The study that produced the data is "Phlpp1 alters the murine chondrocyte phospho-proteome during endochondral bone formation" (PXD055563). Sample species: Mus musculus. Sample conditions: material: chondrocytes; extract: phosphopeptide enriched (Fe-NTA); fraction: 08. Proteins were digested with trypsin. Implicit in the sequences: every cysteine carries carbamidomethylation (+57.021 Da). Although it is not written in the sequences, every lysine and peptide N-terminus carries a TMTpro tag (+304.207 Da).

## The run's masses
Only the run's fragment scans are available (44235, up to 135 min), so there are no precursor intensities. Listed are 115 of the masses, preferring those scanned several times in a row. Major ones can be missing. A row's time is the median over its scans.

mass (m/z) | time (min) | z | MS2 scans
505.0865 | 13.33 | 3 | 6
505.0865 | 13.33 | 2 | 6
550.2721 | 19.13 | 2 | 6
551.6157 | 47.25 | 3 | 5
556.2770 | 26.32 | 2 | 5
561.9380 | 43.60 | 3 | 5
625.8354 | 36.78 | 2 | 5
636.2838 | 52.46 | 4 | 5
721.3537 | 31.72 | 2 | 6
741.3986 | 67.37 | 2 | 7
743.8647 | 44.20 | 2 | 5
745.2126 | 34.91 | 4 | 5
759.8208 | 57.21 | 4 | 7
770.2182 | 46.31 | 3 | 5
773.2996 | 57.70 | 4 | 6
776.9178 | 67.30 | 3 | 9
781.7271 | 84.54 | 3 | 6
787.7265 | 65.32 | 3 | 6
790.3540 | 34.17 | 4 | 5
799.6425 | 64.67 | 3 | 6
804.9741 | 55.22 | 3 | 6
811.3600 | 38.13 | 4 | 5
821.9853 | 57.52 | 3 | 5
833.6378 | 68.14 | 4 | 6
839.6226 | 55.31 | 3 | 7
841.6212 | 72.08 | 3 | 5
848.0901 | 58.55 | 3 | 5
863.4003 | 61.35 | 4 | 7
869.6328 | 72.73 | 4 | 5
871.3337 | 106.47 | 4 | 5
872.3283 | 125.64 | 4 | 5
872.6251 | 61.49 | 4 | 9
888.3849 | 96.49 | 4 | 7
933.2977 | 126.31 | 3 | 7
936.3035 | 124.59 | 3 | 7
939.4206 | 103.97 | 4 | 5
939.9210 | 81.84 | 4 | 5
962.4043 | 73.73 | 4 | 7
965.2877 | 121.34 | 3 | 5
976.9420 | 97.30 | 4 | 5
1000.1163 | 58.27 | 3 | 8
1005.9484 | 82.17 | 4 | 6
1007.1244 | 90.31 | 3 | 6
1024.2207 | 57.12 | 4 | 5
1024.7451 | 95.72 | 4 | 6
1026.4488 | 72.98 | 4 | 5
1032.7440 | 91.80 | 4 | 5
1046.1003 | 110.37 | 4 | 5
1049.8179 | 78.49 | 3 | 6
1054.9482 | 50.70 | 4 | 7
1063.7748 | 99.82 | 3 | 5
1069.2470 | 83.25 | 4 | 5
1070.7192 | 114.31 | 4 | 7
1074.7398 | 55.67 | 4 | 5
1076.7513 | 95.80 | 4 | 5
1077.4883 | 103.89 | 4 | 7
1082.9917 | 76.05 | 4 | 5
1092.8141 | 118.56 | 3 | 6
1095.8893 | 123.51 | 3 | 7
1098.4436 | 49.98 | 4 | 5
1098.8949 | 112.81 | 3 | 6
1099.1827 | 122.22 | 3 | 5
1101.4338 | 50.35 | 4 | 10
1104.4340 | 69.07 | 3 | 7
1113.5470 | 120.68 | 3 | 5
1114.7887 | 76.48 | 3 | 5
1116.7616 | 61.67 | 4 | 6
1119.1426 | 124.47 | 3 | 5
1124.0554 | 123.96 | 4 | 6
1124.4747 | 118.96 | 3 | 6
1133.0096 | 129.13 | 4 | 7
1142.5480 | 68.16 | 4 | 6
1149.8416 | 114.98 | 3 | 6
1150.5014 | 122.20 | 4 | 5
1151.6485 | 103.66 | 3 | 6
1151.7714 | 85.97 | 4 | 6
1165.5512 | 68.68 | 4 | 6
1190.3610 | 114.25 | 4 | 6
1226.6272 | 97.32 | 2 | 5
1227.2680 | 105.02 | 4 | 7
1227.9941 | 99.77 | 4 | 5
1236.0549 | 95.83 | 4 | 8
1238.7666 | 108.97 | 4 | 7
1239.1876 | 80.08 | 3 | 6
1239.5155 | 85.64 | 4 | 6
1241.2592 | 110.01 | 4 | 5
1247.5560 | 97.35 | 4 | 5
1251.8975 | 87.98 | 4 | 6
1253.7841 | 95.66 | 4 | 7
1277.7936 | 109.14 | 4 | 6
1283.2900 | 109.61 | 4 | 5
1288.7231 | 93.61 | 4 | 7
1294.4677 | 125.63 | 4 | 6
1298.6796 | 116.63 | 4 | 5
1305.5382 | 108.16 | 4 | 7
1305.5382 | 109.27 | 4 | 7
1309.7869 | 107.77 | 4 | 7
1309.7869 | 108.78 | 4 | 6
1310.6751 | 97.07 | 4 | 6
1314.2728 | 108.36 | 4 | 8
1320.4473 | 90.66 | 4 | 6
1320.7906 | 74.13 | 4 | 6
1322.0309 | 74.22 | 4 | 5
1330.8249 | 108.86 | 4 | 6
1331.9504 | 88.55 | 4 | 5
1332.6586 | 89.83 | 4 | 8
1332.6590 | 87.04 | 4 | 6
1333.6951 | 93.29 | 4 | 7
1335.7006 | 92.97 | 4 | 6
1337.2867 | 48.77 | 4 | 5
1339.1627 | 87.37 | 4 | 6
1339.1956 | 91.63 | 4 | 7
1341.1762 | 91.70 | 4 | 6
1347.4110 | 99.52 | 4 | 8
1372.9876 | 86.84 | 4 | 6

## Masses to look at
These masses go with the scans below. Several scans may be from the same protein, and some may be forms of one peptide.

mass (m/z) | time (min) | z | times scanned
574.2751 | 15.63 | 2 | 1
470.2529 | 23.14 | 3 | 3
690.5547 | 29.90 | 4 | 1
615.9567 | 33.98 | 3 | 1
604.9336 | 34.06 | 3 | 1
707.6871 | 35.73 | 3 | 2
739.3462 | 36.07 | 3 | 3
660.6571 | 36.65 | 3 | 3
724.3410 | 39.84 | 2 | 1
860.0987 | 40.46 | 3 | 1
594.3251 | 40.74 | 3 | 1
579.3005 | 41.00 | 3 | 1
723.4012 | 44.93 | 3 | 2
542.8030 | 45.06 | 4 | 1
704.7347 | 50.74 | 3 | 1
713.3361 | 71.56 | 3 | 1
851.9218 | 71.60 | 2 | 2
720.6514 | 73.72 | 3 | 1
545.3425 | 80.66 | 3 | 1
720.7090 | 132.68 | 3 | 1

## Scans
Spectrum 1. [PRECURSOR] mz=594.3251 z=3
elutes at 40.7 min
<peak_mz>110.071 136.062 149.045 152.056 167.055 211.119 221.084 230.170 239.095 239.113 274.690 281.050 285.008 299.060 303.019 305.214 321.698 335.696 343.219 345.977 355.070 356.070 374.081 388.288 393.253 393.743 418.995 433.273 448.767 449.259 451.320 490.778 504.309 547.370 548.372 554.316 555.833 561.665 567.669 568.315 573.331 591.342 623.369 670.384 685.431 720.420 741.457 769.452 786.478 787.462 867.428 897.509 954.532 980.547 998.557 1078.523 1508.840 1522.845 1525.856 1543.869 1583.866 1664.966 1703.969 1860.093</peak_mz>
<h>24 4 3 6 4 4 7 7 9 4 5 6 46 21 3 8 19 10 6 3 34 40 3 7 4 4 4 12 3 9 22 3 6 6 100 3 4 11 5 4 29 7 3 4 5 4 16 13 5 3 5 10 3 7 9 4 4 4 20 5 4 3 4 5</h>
Interpretation: QAS(ph)PVQTHPK
Certainty: 0.99
Runners-up: none
From: Caspase recruitment domain family, member 6 (Card6, E9PWH2)
Explained peaks: 110.071 = immonium H; 211.119 = internal TH-CO; 239.113 = internal TH; 274.690 = y2^2; 305.214 = cleaved tag; 343.219 = y3^2; 393.743 = y4^2; 433.273 = b1; 448.767 = y5-H2O^2; 449.259 = y5-NH3^2; 451.320 = y1; 504.309 = b2; 548.372 = y2; 555.833 = y7^2; 561.665 = p-H3PO4^3; 568.315 = b8-H3PO4^2; 573.331 = b3-H3PO4; 670.384 = b4-H3PO4; 685.431 = y3; 769.452 = b5-H3PO4; 786.478 = y4; 867.428 = b5; 897.509 = b6-H3PO4; 998.557 = b7-H3PO4; 1078.523 = b7-H2O

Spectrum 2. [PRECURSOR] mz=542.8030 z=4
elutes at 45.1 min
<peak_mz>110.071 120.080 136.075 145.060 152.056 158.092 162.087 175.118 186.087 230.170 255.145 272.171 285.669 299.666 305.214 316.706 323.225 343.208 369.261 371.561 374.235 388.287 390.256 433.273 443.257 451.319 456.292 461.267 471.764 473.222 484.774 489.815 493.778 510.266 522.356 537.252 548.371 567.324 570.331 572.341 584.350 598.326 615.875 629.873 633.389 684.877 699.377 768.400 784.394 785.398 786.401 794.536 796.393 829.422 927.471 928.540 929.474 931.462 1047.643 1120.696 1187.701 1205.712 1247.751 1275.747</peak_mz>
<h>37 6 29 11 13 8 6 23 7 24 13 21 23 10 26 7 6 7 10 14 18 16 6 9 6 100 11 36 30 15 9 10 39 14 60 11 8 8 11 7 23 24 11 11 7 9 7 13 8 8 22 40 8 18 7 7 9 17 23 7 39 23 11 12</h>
Interpretation: KGPSSTGAS(ph)GQAK
Certainty: 0.45
Runners-up: KGPSS(ph)TGASGQAK, 0.30; KGPSST(ph)GASGQAK, 0.15; something unlisted, 0.10
The site of the modification is ambiguous.
From: SAFB-like transcription modulator (Sltm, Q8CH25)
Explained peaks, assuming the first: 305.214 = cleaved tag; 369.261 = b1^2; 451.319 = y1; 489.815 = b4^2; 522.356 = y2; 633.389 = y3-NH3; 794.536 = b2; 1047.643 = b5-H2O; 1205.712 = b7-H2O

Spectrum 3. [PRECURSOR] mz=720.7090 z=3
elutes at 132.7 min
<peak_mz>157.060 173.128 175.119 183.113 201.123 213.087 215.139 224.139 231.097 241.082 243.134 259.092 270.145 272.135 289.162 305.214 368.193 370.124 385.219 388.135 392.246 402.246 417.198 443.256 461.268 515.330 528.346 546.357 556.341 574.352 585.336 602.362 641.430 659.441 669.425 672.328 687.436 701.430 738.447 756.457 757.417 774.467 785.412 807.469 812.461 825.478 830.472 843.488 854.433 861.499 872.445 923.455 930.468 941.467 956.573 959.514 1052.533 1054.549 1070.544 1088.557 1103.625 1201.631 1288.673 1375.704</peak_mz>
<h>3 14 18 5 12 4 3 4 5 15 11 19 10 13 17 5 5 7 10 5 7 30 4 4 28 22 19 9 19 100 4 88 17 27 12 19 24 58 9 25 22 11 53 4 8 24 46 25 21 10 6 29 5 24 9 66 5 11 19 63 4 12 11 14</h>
Interpretation: SS(ph)LISSLEEEVSILNR
Certainty: 0.98
Runners-up: none
From: Nuclear mitotic apparatus protein 1 (Numa1, E9Q7G0)
Explained peaks: 173.128 = internal IS-CO; 175.119 = y1; 183.113 = internal IS-H2O; 201.123 = internal IS; 215.139 = internal LE-CO; 231.097 = internal EE-CO; 241.082 = internal EE-H2O; 243.134 = internal LE; 259.092 = internal EE; 272.135 = y2-NH3; 289.162 = y2; 305.214 = cleaved tag; 370.124 = internal EEE-H2O; 385.219 = y3-NH3; 388.135 = internal EEE; 392.246 = b1; 402.246 = y3; 417.198 = internal SSLE; 461.268 = b2-H3PO4; 515.330 = y4; 574.352 = b3-H3PO4; 585.336 = y5-NH3; 602.362 = y5; 672.328 = b3; 687.436 = b4-H3PO4; 701.430 = y6; 757.417 = a4; 774.467 = b5-H3PO4; 785.412 = b4; 812.461 = y7-H2O; 830.472 = y7; 854.433 = b5-H2O; 861.499 = b6-H3PO4; 872.445 = b5; 941.467 = b6-H2O; 959.514 = y8; 1054.549 = b7-H2O; 1070.544 = y9-H2O; 1088.557 = y9; 1103.625 = b8-H3PO4; 1201.631 = y10; 1288.673 = y11; 1375.704 = y12

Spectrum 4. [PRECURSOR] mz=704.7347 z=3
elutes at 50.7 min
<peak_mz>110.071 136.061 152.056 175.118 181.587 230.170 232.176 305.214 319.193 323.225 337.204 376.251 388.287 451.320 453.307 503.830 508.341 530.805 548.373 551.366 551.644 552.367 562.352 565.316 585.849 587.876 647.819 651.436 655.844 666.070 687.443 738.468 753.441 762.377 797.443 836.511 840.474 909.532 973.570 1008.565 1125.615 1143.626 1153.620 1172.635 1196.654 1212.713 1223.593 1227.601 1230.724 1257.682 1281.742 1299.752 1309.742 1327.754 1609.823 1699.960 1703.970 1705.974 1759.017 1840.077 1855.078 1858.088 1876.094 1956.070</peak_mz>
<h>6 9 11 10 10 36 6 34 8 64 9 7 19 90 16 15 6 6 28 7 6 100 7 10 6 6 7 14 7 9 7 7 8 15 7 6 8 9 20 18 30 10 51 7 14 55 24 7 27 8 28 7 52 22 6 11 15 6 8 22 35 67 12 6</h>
Interpretation: KVS(ph)TPASSSQK
Certainty: 0.90
Runners-up: KVST(ph)PASSSQK, 0.10
The site of the modification is ambiguous.
From: Vacuolar protein sorting-associated protein 72 homolog (Vps72, Q62481)
Explained peaks, assuming the first: 305.214 = cleaved tag; 451.320 = y1; 453.307 = b3-H3PO4^2; 503.830 = b4-H3PO4^2; 552.367 = b5-H3PO4^2; 562.352 = y2-NH3; 587.876 = b6-H3PO4^2; 753.441 = y4; 840.474 = y5; 1008.565 = y7

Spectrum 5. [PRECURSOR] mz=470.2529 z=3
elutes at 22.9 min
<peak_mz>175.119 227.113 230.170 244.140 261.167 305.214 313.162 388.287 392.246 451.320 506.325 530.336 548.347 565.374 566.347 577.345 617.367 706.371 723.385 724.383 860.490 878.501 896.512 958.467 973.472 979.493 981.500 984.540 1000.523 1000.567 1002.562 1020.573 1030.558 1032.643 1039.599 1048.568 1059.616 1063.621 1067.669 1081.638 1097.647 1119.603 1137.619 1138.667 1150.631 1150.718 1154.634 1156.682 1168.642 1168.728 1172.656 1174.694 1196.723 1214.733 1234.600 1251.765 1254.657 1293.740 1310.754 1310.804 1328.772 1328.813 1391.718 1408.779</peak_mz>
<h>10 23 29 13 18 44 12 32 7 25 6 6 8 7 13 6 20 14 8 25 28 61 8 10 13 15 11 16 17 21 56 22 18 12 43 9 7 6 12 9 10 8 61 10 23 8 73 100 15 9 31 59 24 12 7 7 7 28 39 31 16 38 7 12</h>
Interpretation: SRS(ph)AGDK
Certainty: 0.80
Runners-up: something unlisted, 0.20
From: SAFB-like transcription modulator (Sltm, Q8CH25), if the peptide is right
Explained peaks: 305.214 = cleaved tag; 392.246 = b1; 451.320 = y1; 530.336 = b2-H2O; 548.347 = b2; 566.347 = y2; 617.367 = b3-H3PO4

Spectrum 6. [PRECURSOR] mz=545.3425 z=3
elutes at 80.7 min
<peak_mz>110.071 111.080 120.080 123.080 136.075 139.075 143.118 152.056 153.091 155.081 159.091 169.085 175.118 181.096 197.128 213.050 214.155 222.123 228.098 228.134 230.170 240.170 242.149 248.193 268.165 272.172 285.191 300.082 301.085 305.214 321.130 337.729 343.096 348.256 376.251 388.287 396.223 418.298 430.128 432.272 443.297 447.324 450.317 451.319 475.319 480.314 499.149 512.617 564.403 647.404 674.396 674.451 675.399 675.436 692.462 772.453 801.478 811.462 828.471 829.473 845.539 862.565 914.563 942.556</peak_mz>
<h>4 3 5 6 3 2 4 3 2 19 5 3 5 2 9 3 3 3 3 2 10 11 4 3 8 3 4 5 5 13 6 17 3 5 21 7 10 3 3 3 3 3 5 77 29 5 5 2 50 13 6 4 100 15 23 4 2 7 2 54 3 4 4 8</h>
Interpretation: AVAEPGIQLK
Certainty: 0.99
Runners-up: none
From: Cartilage oligomeric matrix protein (Comp, Q9R0G6) (or a close relative)
Explained peaks: 155.081 = internal PG; 214.155 = internal IQ-CO; 242.149 = internal IQ; 268.165 = internal PGI; 305.214 = cleaved tag; 348.256 = a1; 376.251 = b1; 396.223 = internal PGIQ; 447.324 = a2; 451.319 = y1; 475.319 = b2; 480.314 = y6^2; 564.403 = y2; 647.404 = a4; 674.451 = y3-H2O; 675.399 = b4; 675.436 = y3-NH3; 692.462 = y3; 772.453 = b5; 801.478 = a6; 811.462 = b6-H2O; 829.473 = b6; 845.539 = y5-NH3; 862.565 = y5; 914.563 = a7; 942.556 = b7

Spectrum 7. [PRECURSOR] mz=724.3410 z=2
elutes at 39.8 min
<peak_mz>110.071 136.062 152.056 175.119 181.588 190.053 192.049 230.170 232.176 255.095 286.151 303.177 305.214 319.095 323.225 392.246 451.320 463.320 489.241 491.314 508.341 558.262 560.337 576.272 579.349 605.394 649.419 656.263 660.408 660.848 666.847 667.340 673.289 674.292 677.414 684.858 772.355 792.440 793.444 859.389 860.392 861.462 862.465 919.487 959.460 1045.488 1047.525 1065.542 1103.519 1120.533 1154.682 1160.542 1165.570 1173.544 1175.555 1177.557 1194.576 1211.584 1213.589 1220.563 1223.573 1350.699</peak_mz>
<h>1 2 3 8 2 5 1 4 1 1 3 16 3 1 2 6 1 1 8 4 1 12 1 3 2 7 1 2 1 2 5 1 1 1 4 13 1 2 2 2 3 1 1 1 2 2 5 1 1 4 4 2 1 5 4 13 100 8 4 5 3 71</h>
Interpretation: SVSVDS(ph)GEQR
Certainty: 0.99
Runners-up: none
From: B-cell CLL/lymphoma 9-like protein (Bcl9l, Q67FY2)
Explained peaks: 175.119 = y1; 286.151 = y2-NH3; 303.177 = y2; 305.214 = cleaved tag; 392.246 = b1; 463.320 = a2; 489.241 = y4; 491.314 = b2; 558.262 = y5-H3PO4; 560.337 = b3-H2O; 649.419 = a4; 673.289 = y6-H3PO4; 677.414 = b4; 772.355 = y7-H3PO4; 792.440 = b5; 859.389 = y8-H3PO4; 861.462 = b6-H3PO4; 1047.525 = b8-H3PO4

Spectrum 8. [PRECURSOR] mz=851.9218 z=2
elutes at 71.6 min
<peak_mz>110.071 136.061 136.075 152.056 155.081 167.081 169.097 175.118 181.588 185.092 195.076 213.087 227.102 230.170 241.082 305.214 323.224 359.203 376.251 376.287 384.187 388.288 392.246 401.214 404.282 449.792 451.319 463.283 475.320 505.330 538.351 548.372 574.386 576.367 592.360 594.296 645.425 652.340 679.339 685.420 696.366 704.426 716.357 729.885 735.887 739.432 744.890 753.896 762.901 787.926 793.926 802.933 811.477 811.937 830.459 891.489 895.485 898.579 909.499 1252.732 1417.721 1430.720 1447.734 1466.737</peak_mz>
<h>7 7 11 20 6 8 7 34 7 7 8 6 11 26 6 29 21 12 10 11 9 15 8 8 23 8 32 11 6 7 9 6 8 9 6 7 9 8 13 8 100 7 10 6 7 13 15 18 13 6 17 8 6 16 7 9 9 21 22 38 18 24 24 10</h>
Interpretation: VTSFST(ph)PPTPER
Certainty: 0.80
Runners-up: VTSFS(ph)TPPTPER, 0.15
The site of the modification is ambiguous.
From: Uncharacterized protein KIAA0930 homolog (Q3UE31)
Explained peaks, assuming the first: 175.118 = y1; 305.214 = cleaved tag; 376.287 = a1; 384.187 = y3-NH3; 401.214 = y3; 404.282 = b1; 505.330 = b2; 592.360 = b3; 679.339 = y6-NH3; 696.366 = y6; 739.432 = b4; 802.933 = p-H3PO4^2; 909.499 = b6-H3PO4

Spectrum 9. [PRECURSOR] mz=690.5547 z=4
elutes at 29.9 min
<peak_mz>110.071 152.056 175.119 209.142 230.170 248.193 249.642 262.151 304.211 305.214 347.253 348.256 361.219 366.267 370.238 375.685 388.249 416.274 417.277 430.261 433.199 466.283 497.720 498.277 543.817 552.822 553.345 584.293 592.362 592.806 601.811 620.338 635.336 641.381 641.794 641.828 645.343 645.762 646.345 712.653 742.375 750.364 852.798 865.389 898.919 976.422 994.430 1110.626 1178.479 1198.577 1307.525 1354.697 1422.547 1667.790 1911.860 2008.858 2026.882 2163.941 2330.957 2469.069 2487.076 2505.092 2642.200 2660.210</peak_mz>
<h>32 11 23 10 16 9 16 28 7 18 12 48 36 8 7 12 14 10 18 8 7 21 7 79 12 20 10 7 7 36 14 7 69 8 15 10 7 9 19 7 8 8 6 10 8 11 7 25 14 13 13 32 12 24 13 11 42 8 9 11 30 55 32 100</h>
Interpretation: KEEDEDES(ph)DEDDHHVSR
Certainty: 0.99
Runners-up: none
From: Histidine-rich calcium-binding protein (Hrc, Q9WVE4)
Explained peaks: 110.071 = immonium H; 175.119 = y1; 249.642 = y4^2; 262.151 = y2; 305.214 = cleaved tag; 361.219 = y3; 375.685 = y6^2; 433.199 = y7^2; 497.720 = y8^2; 498.277 = y4; 620.338 = b5^2; 635.336 = y5; 742.375 = b7^2; 750.364 = y6; 865.389 = y7; 898.919 = b10-H3PO4^2; 976.422 = y8-H2O; 994.430 = y8; 1110.626 = b4; 1178.479 = y10-H3PO4; 1307.525 = y11-H3PO4; 1354.697 = b6; 1422.547 = y12-H3PO4; 1667.790 = b9-H3PO4; 1911.860 = b11-H3PO4; 2026.882 = b12-H3PO4; 2163.941 = b13-H3PO4

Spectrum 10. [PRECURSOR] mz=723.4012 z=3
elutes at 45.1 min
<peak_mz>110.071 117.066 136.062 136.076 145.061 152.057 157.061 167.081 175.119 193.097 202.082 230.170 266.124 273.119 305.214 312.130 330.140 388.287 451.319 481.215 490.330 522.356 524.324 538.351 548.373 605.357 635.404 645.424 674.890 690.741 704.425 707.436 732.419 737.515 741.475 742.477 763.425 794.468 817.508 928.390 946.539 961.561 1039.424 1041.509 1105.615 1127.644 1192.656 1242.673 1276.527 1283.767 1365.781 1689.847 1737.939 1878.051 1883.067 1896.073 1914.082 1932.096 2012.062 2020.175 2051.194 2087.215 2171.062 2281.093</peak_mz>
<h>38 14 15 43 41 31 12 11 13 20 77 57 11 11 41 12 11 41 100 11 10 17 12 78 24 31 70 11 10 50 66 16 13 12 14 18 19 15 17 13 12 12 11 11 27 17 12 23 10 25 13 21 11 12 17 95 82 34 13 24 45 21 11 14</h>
Interpretation: KGPSS(ph)TGASGQAK
Certainty: 0.50
Runners-up: KGPS(ph)STGASGQAK, 0.35; something unlisted, 0.15
The site of the modification is ambiguous.
From: SAFB-like transcription modulator (Sltm, Q8CH25)
Explained peaks, assuming the first: 305.214 = cleaved tag; 451.319 = y1; 522.356 = y2; 524.324 = b5-H3PO4^2; 690.741 = p-H3PO4^3; 707.436 = y4; 737.515 = b1; 794.468 = y5

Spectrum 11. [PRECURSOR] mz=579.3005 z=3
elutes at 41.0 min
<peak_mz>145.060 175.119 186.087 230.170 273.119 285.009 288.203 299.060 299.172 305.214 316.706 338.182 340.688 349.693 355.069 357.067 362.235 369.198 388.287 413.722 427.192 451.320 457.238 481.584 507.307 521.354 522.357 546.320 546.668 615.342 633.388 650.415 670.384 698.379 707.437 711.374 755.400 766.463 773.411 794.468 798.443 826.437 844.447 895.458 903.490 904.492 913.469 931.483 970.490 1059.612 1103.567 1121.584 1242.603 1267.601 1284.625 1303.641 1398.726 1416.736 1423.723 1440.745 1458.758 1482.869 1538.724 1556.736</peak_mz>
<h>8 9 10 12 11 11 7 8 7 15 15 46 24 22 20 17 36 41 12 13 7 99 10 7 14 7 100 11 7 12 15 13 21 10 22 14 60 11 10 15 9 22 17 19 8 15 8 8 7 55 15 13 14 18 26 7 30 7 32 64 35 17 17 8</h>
Interpretation: GPSS(ph)TGASGQAK
Certainty: 0.70
Runners-up: GPSST(ph)GASGQAK, 0.25
The site of the modification is ambiguous.
From: SAFB-like transcription modulator (Sltm, Q8CH25)
Explained peaks, assuming the first: 273.119 = internal SGQ; 305.214 = cleaved tag; 362.235 = b1; 451.320 = y1; 522.357 = y2; 546.320 = b3; 615.342 = b4-H3PO4; 633.388 = y3-NH3; 650.415 = y3; 707.437 = y4; 773.411 = b6-H3PO4; 794.468 = y5; 844.447 = b7-H3PO4; 931.483 = b8-H3PO4

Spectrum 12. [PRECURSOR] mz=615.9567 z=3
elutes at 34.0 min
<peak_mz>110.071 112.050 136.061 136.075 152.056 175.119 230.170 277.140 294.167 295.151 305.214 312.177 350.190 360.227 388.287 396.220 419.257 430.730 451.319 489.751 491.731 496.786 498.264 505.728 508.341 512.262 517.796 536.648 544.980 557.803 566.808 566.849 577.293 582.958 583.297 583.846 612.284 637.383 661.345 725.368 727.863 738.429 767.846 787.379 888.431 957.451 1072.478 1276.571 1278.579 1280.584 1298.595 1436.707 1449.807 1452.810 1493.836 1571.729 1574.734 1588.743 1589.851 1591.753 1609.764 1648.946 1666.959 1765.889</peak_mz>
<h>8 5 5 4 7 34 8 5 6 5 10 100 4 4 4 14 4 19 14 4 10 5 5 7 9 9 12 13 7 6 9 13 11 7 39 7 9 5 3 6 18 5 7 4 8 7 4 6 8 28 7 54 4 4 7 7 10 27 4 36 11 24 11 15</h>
Interpretation: NTRDS(ph)YLGQDHR
Certainty: 0.99
Runners-up: none
From: Transient receptor potential cation channel subfamily M member 4 (Trpm4, Q7TN37)
Explained peaks: 110.071 = immonium H; 136.075 = immonium Y; 175.119 = y1; 294.167 = y2-H2O; 295.151 = y2-NH3; 305.214 = cleaved tag; 312.177 = y2; 396.220 = b4^2; 419.257 = b1; 430.730 = b5-H3PO4^2; 512.262 = b6-H3PO4^2; 583.297 = p-H3PO4^3; 612.284 = y5; 661.345 = b9-H3PO4^2; 725.368 = y6; 767.846 = b10^2; 787.379 = b11-H3PO4^2; 888.431 = y7; 957.451 = y8-H3PO4; 1072.478 = y9-H3PO4; 1436.707 = b10-H3PO4

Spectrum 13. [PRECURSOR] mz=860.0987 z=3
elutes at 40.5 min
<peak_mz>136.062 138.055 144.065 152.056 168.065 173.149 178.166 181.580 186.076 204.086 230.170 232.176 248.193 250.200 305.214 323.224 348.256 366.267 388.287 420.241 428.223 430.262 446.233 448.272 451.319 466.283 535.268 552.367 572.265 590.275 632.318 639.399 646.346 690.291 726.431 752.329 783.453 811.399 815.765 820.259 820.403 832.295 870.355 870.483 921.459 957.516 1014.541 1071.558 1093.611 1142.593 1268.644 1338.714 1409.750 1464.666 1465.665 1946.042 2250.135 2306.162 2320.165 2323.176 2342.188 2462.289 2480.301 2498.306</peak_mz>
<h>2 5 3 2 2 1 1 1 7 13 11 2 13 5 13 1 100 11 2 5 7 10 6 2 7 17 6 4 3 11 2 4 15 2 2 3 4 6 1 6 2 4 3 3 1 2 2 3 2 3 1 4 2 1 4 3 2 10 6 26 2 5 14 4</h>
Interpretation: DDKGSTGS(ph)AGGSSGSSTK
Certainty: 0.50
Runners-up: DDKGS(ph)TGSAGGSSGSSTK, 0.30; DDKGST(ph)GSAGGSSGSSTK, 0.15
The site of the modification is ambiguous.
From: SAFB-like transcription modulator (Sltm, Q8CH25)
Explained peaks, assuming the first: 305.214 = cleaved tag; 420.241 = b1; 451.319 = y1; 535.268 = b2; 552.367 = y2; 639.399 = y3; 726.431 = y4; 783.453 = y5; 870.483 = y6; 921.459 = b15-H3PO4^2; 957.516 = y7; 1014.541 = y8; 1071.558 = y9; 1093.611 = b5-H2O; 1142.593 = y10; 1268.644 = y12-H3PO4; 1338.714 = b8-H3PO4; 1409.750 = b9-H3PO4; 1946.042 = y16-H3PO4

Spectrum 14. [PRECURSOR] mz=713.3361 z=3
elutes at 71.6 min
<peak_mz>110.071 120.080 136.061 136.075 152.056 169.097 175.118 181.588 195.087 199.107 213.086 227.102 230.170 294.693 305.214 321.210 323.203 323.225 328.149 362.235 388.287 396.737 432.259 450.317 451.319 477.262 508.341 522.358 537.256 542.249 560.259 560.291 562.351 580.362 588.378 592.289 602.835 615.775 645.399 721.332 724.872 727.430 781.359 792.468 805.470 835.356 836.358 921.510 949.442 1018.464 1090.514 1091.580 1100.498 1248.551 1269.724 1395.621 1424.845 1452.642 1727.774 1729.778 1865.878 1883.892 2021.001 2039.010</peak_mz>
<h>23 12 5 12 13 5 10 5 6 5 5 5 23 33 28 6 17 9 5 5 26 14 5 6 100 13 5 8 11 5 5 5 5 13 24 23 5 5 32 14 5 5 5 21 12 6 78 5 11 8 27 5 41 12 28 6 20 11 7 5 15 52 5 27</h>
Interpretation: GDDEDIS(ph)TEFGHK
Certainty: 0.75
Runners-up: GDDEDIST(ph)EFGHK, 0.20
The site of the modification is ambiguous.
From: Histidine-rich calcium-binding protein (Hrc, Q9WVE4)
Explained peaks, assuming the first: 110.071 = immonium H; 120.080 = immonium F; 195.087 = internal GH; 294.693 = y2^2; 305.214 = cleaved tag; 323.203 = y3^2; 362.235 = b1; 396.737 = y4^2; 451.319 = y1; 477.262 = b2; 588.378 = y2; 592.289 = b3; 602.835 = y8-H3PO4^2; 645.399 = y3; 721.332 = b4; 724.872 = y10-H3PO4^2; 792.468 = y4; 836.358 = b5; 921.510 = y5; 949.442 = b6; 1018.464 = b7-H3PO4; 1091.580 = y7-H3PO4; 1248.551 = b9-H3PO4; 1395.621 = b10-H3PO4; 1452.642 = b11-H3PO4

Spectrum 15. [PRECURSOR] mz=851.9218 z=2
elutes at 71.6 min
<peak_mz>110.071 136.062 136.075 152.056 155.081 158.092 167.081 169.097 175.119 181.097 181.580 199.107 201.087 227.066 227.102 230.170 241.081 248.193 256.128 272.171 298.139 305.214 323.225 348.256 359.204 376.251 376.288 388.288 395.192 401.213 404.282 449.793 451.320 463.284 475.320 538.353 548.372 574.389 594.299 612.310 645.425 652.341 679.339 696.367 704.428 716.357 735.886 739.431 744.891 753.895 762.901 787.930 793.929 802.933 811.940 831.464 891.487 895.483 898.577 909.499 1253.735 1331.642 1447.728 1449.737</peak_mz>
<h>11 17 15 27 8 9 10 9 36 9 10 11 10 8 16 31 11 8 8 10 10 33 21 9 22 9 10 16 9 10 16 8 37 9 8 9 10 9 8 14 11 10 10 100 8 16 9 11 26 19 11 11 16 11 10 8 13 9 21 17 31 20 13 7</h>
Interpretation: VTSFST(ph)PPTPER
Certainty: 0.60
Runners-up: VTSFS(ph)TPPTPER, 0.25; something unlisted, 0.15
The site of the modification is ambiguous.
From: Uncharacterized protein KIAA0930 homolog (Q3UE31)
Explained peaks, assuming the first: 158.092 = y1-NH3; 175.119 = y1; 305.214 = cleaved tag; 376.288 = a1; 401.213 = y3; 404.282 = b1; 679.339 = y6-NH3; 696.367 = y6; 739.431 = b4; 802.933 = p-H3PO4^2; 909.499 = b6-H3PO4

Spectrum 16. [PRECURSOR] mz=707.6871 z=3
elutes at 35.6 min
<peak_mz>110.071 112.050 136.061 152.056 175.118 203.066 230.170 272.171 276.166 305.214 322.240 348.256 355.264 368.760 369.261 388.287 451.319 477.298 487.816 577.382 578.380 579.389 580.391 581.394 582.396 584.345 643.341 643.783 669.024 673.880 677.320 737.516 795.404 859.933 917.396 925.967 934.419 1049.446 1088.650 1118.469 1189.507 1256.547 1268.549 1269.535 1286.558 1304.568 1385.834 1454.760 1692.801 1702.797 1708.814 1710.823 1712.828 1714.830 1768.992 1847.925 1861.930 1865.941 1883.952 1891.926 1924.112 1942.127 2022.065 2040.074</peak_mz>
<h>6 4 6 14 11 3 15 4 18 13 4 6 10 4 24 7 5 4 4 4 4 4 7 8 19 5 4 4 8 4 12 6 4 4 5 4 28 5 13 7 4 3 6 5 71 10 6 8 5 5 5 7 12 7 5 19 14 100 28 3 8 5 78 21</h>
Interpretation: KPAS(ph)DQESGQETR
Certainty: 0.99
Runners-up: none
From: DNA-binding protein SMUBP-2 (Ighmbp2, P40694)
Explained peaks: 175.118 = y1; 276.166 = y2; 305.214 = cleaved tag; 369.261 = b1^2; 487.816 = b4-H3PO4^2; 643.783 = y12-H3PO4^2; 673.880 = b7-H3PO4^2; 677.320 = y6; 737.516 = b1; 917.396 = y8-NH3; 934.419 = y8; 1049.446 = y9; 1118.469 = y10-H3PO4; 1189.507 = y11-H3PO4; 1286.558 = y12-H3PO4

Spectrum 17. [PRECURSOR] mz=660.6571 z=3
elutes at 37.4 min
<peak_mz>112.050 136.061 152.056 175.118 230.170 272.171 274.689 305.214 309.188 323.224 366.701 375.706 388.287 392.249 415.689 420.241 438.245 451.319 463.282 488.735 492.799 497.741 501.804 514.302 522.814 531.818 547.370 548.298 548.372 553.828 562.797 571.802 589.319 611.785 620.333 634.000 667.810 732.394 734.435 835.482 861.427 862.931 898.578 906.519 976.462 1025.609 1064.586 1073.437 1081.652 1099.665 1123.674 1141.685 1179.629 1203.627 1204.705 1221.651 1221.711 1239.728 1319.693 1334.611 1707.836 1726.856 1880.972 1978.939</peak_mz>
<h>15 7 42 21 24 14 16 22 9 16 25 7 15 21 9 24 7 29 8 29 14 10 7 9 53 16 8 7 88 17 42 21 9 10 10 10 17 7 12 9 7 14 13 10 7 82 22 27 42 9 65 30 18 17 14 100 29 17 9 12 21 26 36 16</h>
Interpretation: RS(ph)SDEDATGEPK
Certainty: 0.85
Runners-up: RSS(ph)DEDATGEPK, 0.10
The site of the modification is ambiguous.
From: DNA-directed RNA polymerase III subunit RPC3 (Polr3c, Q9D483)
Explained peaks, assuming the first: 274.689 = y2^2; 305.214 = cleaved tag; 309.188 = b3-H3PO4^2; 366.701 = b4-H3PO4^2; 415.689 = b4^2; 451.319 = y1; 488.735 = b6-H3PO4^2; 548.372 = y2; 667.810 = b10-H3PO4^2; 732.394 = b4-H3PO4; 734.435 = y4; 835.482 = y5; 906.519 = y6; 976.462 = b6-H3PO4; 1334.611 = b10-H3PO4

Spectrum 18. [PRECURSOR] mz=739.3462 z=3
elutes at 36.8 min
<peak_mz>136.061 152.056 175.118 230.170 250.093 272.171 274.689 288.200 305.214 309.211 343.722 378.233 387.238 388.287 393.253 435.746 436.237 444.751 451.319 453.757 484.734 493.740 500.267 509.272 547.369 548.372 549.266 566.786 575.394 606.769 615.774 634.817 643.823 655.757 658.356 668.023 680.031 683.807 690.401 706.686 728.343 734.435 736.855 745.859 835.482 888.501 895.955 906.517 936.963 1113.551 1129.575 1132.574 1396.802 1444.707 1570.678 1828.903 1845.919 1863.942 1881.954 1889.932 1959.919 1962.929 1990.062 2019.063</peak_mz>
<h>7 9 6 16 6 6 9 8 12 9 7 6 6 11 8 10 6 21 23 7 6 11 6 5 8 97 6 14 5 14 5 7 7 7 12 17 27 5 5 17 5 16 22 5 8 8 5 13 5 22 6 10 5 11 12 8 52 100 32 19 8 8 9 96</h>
Compared with scan 17, this peptide measures about 236.07 Da heavier. Recurring here: that scan's y1, y2, y2^2, y4, y5 and y6.
Interpretation: RRS(ph)S(ph)DEDATGEPK
Certainty: 0.99
Runners-up: none
From: DNA-directed RNA polymerase III subunit RPC3 (Polr3c, Q9D483)
Explained peaks: 274.689 = y2^2; 305.214 = cleaved tag; 309.211 = b2^2; 343.722 = b3-H3PO4^2; 451.319 = y1; 484.734 = b5-H3PO4^2; 548.372 = y2; 606.769 = b7-H3PO4^2; 655.757 = b7^2; 706.686 = p-H3PO4^3; 734.435 = y4; 835.482 = y5; 888.501 = y6-H2O; 906.517 = y6; 1132.574 = y8-H2O; 1570.678 = b11-H3PO4

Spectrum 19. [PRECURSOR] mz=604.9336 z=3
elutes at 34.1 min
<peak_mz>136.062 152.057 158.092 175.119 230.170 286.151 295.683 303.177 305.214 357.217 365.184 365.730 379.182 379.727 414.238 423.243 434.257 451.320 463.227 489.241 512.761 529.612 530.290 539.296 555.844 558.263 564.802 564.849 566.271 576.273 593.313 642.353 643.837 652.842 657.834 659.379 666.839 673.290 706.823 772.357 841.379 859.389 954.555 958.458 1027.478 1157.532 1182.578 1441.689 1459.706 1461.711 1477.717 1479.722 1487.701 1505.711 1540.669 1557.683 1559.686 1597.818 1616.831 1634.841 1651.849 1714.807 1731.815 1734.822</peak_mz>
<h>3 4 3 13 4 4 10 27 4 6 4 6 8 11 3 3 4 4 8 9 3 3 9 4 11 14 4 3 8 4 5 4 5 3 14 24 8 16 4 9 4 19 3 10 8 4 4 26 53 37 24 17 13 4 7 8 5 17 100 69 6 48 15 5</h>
Compared with scan 7, the neutral mass is about 365.11 Da heavier. Recurring here: that scan's y1, y2 and y4.
Interpretation: ERS(ph)VSVDS(ph)GEQR
Certainty: 0.95
Runners-up: none
From: B-cell CLL/lymphoma 9-like protein (Bcl9l, Q67FY2)
Explained peaks: 158.092 = y1-NH3; 175.119 = y1; 286.151 = y2-NH3; 295.683 = b2^2; 303.177 = y2; 305.214 = cleaved tag; 379.182 = b3^2; 379.727 = b4-H3PO4^2; 423.243 = b5-H3PO4^2; 434.257 = b1; 463.227 = b5-H2O^2; 489.241 = y4; 512.761 = b6-H2O^2; 530.290 = b7-H3PO4^2; 558.263 = y5-H3PO4; 659.379 = b3-H3PO4; 673.290 = y6-H3PO4; 706.823 = b10-H3PO4^2; 772.357 = y7-H3PO4; 859.389 = y8-H3PO4; 958.458 = y9-H3PO4

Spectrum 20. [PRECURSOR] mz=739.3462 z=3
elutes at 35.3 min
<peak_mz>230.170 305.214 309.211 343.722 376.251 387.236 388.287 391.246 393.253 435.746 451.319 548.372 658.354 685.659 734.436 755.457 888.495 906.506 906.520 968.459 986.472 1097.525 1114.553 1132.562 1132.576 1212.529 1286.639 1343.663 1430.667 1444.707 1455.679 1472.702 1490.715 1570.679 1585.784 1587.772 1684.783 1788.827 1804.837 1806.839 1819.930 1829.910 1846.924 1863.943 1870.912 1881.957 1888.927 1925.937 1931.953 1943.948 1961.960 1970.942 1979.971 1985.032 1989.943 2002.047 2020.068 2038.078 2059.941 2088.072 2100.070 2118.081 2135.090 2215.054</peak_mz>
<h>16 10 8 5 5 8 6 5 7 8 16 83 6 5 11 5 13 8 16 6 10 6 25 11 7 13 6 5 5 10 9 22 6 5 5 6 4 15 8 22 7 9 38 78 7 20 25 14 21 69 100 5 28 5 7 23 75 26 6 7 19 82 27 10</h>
The same precursor as scan 18. Recurring here: scan 18's b2^2, y1, y2, y4 and y6.
Interpretation: RRS(ph)S(ph)DEDATGEPK
Certainty: 0.80
Runners-up: RRS(ph)SDEDAT(ph)GEPK, 0.15
The site of the modification is ambiguous.
From: DNA-directed RNA polymerase III subunit RPC3 (Polr3c, Q9D483)
Explained peaks, assuming the first: 305.214 = cleaved tag; 309.211 = b2^2; 343.722 = b3-H3PO4^2; 451.319 = y1; 548.372 = y2; 734.436 = y4; 906.520 = y6; 968.459 = b5-H3PO4; 1132.576 = y8-H2O; 1212.529 = b7-H3PO4; 1570.679 = b11-H3PO4

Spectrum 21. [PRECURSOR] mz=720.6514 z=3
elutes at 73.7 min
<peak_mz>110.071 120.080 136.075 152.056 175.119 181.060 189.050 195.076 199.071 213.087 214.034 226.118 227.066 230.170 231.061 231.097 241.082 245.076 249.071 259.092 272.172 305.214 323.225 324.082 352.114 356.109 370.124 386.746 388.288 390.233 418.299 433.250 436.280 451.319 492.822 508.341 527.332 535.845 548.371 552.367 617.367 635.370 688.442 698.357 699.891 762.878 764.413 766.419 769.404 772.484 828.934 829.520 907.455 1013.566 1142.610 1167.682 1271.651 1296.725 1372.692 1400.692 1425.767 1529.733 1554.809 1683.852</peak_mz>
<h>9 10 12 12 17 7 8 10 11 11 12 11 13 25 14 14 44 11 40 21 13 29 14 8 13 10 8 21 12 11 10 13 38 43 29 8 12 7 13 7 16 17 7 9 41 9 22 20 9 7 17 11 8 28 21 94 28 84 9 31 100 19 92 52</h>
Interpretation: no reliable match

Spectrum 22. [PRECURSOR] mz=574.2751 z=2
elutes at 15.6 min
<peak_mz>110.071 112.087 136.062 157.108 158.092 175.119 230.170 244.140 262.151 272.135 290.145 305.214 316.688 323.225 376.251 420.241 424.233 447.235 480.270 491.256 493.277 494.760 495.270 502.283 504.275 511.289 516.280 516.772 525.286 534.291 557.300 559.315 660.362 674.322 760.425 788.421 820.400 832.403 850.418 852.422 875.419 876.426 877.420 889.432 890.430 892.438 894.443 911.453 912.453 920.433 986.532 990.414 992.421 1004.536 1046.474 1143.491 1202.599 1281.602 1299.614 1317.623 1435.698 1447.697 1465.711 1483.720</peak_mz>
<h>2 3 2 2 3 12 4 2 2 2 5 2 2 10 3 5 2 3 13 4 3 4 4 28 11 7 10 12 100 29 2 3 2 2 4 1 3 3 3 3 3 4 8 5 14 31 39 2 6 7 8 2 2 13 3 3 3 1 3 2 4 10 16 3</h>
Interpretation: ANS(ph)TQSR
Certainty: 0.98
Runners-up: none
From: WD repeat-containing protein 20 (Wdr20, Q9D5R2)
Explained peaks: 112.087 = immonium R-NH3; 157.108 = y1-H2O; 158.092 = y1-NH3; 175.119 = y1; 244.140 = y2-H2O; 262.151 = y2; 305.214 = cleaved tag; 376.251 = b1; 491.256 = y4; 525.286 = p-H3PO4^2; 559.315 = b3-H3PO4; 660.362 = b4-H3PO4; 674.322 = y6-H3PO4; 788.421 = b5-H3PO4

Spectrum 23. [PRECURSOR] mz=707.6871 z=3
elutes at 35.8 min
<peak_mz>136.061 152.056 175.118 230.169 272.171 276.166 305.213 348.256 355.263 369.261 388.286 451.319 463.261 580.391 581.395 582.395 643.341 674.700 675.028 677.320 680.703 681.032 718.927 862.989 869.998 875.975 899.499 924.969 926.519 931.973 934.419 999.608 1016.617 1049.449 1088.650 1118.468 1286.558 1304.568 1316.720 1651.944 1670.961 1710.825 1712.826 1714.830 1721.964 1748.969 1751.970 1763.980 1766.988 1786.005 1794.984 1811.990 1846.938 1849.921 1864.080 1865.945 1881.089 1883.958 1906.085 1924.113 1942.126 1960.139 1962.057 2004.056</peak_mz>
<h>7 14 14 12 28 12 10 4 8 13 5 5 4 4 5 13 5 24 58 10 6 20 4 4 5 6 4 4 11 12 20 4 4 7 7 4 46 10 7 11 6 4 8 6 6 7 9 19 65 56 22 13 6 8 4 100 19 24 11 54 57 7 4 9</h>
Same precursor as scan 16 and at about the same time. Recurring here: scan 16's b1^2, y1, y2, y6, y8 and y9.
Interpretation: KPAS(ph)DQESGQETR
Certainty: 0.99
Runners-up: none
From: DNA-binding protein SMUBP-2 (Ighmbp2, P40694)
Explained peaks: 175.118 = y1; 276.166 = y2; 305.213 = cleaved tag; 369.261 = b1^2; 675.028 = p-H3PO4^3; 677.320 = y6; 934.419 = y8; 1049.449 = y9; 1118.468 = y10-H3PO4; 1286.558 = y12-H3PO4

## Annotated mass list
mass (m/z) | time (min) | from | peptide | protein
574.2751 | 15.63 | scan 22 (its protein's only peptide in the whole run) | ANS(ph)TQSR | Wdr20 (rests on one peptide)
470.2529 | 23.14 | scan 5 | SRS(ph)AGDK (uncertain) | Sltm, if the peptide is right
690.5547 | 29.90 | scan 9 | KEEDEDES(ph)DEDDHHVSR | Hrc
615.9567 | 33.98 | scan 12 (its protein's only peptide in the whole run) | NTRDS(ph)YLGQDHR | Trpm4 (rests on one peptide)
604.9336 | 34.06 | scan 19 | ERS(ph)VSVDS(ph)GEQR | Bcl9l
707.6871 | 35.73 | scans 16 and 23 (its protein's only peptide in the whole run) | KPAS(ph)DQESGQETR | Ighmbp2 (rests on one peptide)
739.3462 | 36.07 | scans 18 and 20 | RRS(ph)S(ph)DEDATGEPK | Polr3c
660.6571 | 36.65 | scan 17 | RS(ph)SDEDATGEPK (site uncertain) | Polr3c
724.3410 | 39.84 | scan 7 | SVSVDS(ph)GEQR | Bcl9l
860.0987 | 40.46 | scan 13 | DDKGSTGS(ph)AGGSSGSSTK (site uncertain) | Sltm
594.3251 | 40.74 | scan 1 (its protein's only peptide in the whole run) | QAS(ph)PVQTHPK | Card6 (rests on one peptide)
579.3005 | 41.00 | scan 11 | GPSS(ph)TGASGQAK (site uncertain) | Sltm
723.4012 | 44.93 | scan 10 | KGPSS(ph)TGASGQAK (site uncertain) | Sltm
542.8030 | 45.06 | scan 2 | KGPSSTGAS(ph)GQAK (site uncertain) | Sltm
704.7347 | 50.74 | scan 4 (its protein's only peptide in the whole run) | KVS(ph)TPASSSQK (site uncertain) | Vps72 (rests on one peptide)
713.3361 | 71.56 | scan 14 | GDDEDIS(ph)TEFGHK (site uncertain) | Hrc
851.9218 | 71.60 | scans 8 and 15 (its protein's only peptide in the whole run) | VTSFST(ph)PPTPER (site uncertain) | Uncharacterized protein KIAA0930 homolog (Q3UE31) (rests on one peptide)
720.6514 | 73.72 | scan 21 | unknown | -
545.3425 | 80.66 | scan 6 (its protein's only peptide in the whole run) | AVAEPGIQLK | Comp (or a close relative) (rests on one peptide)
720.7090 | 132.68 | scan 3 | SS(ph)LISSLEEEVSILNR | Numa1

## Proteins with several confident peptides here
- Scans 2, 10, 11 and 13: 3 peptides of SAFB-like transcription modulator (Sltm, Q8CH25). These scans cover residues 340-352 and 367-384 of its 1031 residues. Scan 5 may belong here too.
- Scans 7 and 19: 2 peptides of B-cell CLL/lymphoma 9-like protein (Bcl9l, Q67FY2). These scans cover residues 114-125 of its 1494 residues.
- Scans 9 and 14: 2 peptides of Histidine-rich calcium-binding protein (Hrc, Q9WVE4). These scans cover residues 317-333 and 468-480 of its 738 residues.
- Scans 17, 18 and 20: 2 peptides of DNA-directed RNA polymerase III subunit RPC3 (Polr3c, Q9D483). These scans cover residues 202-214 of its 533 residues.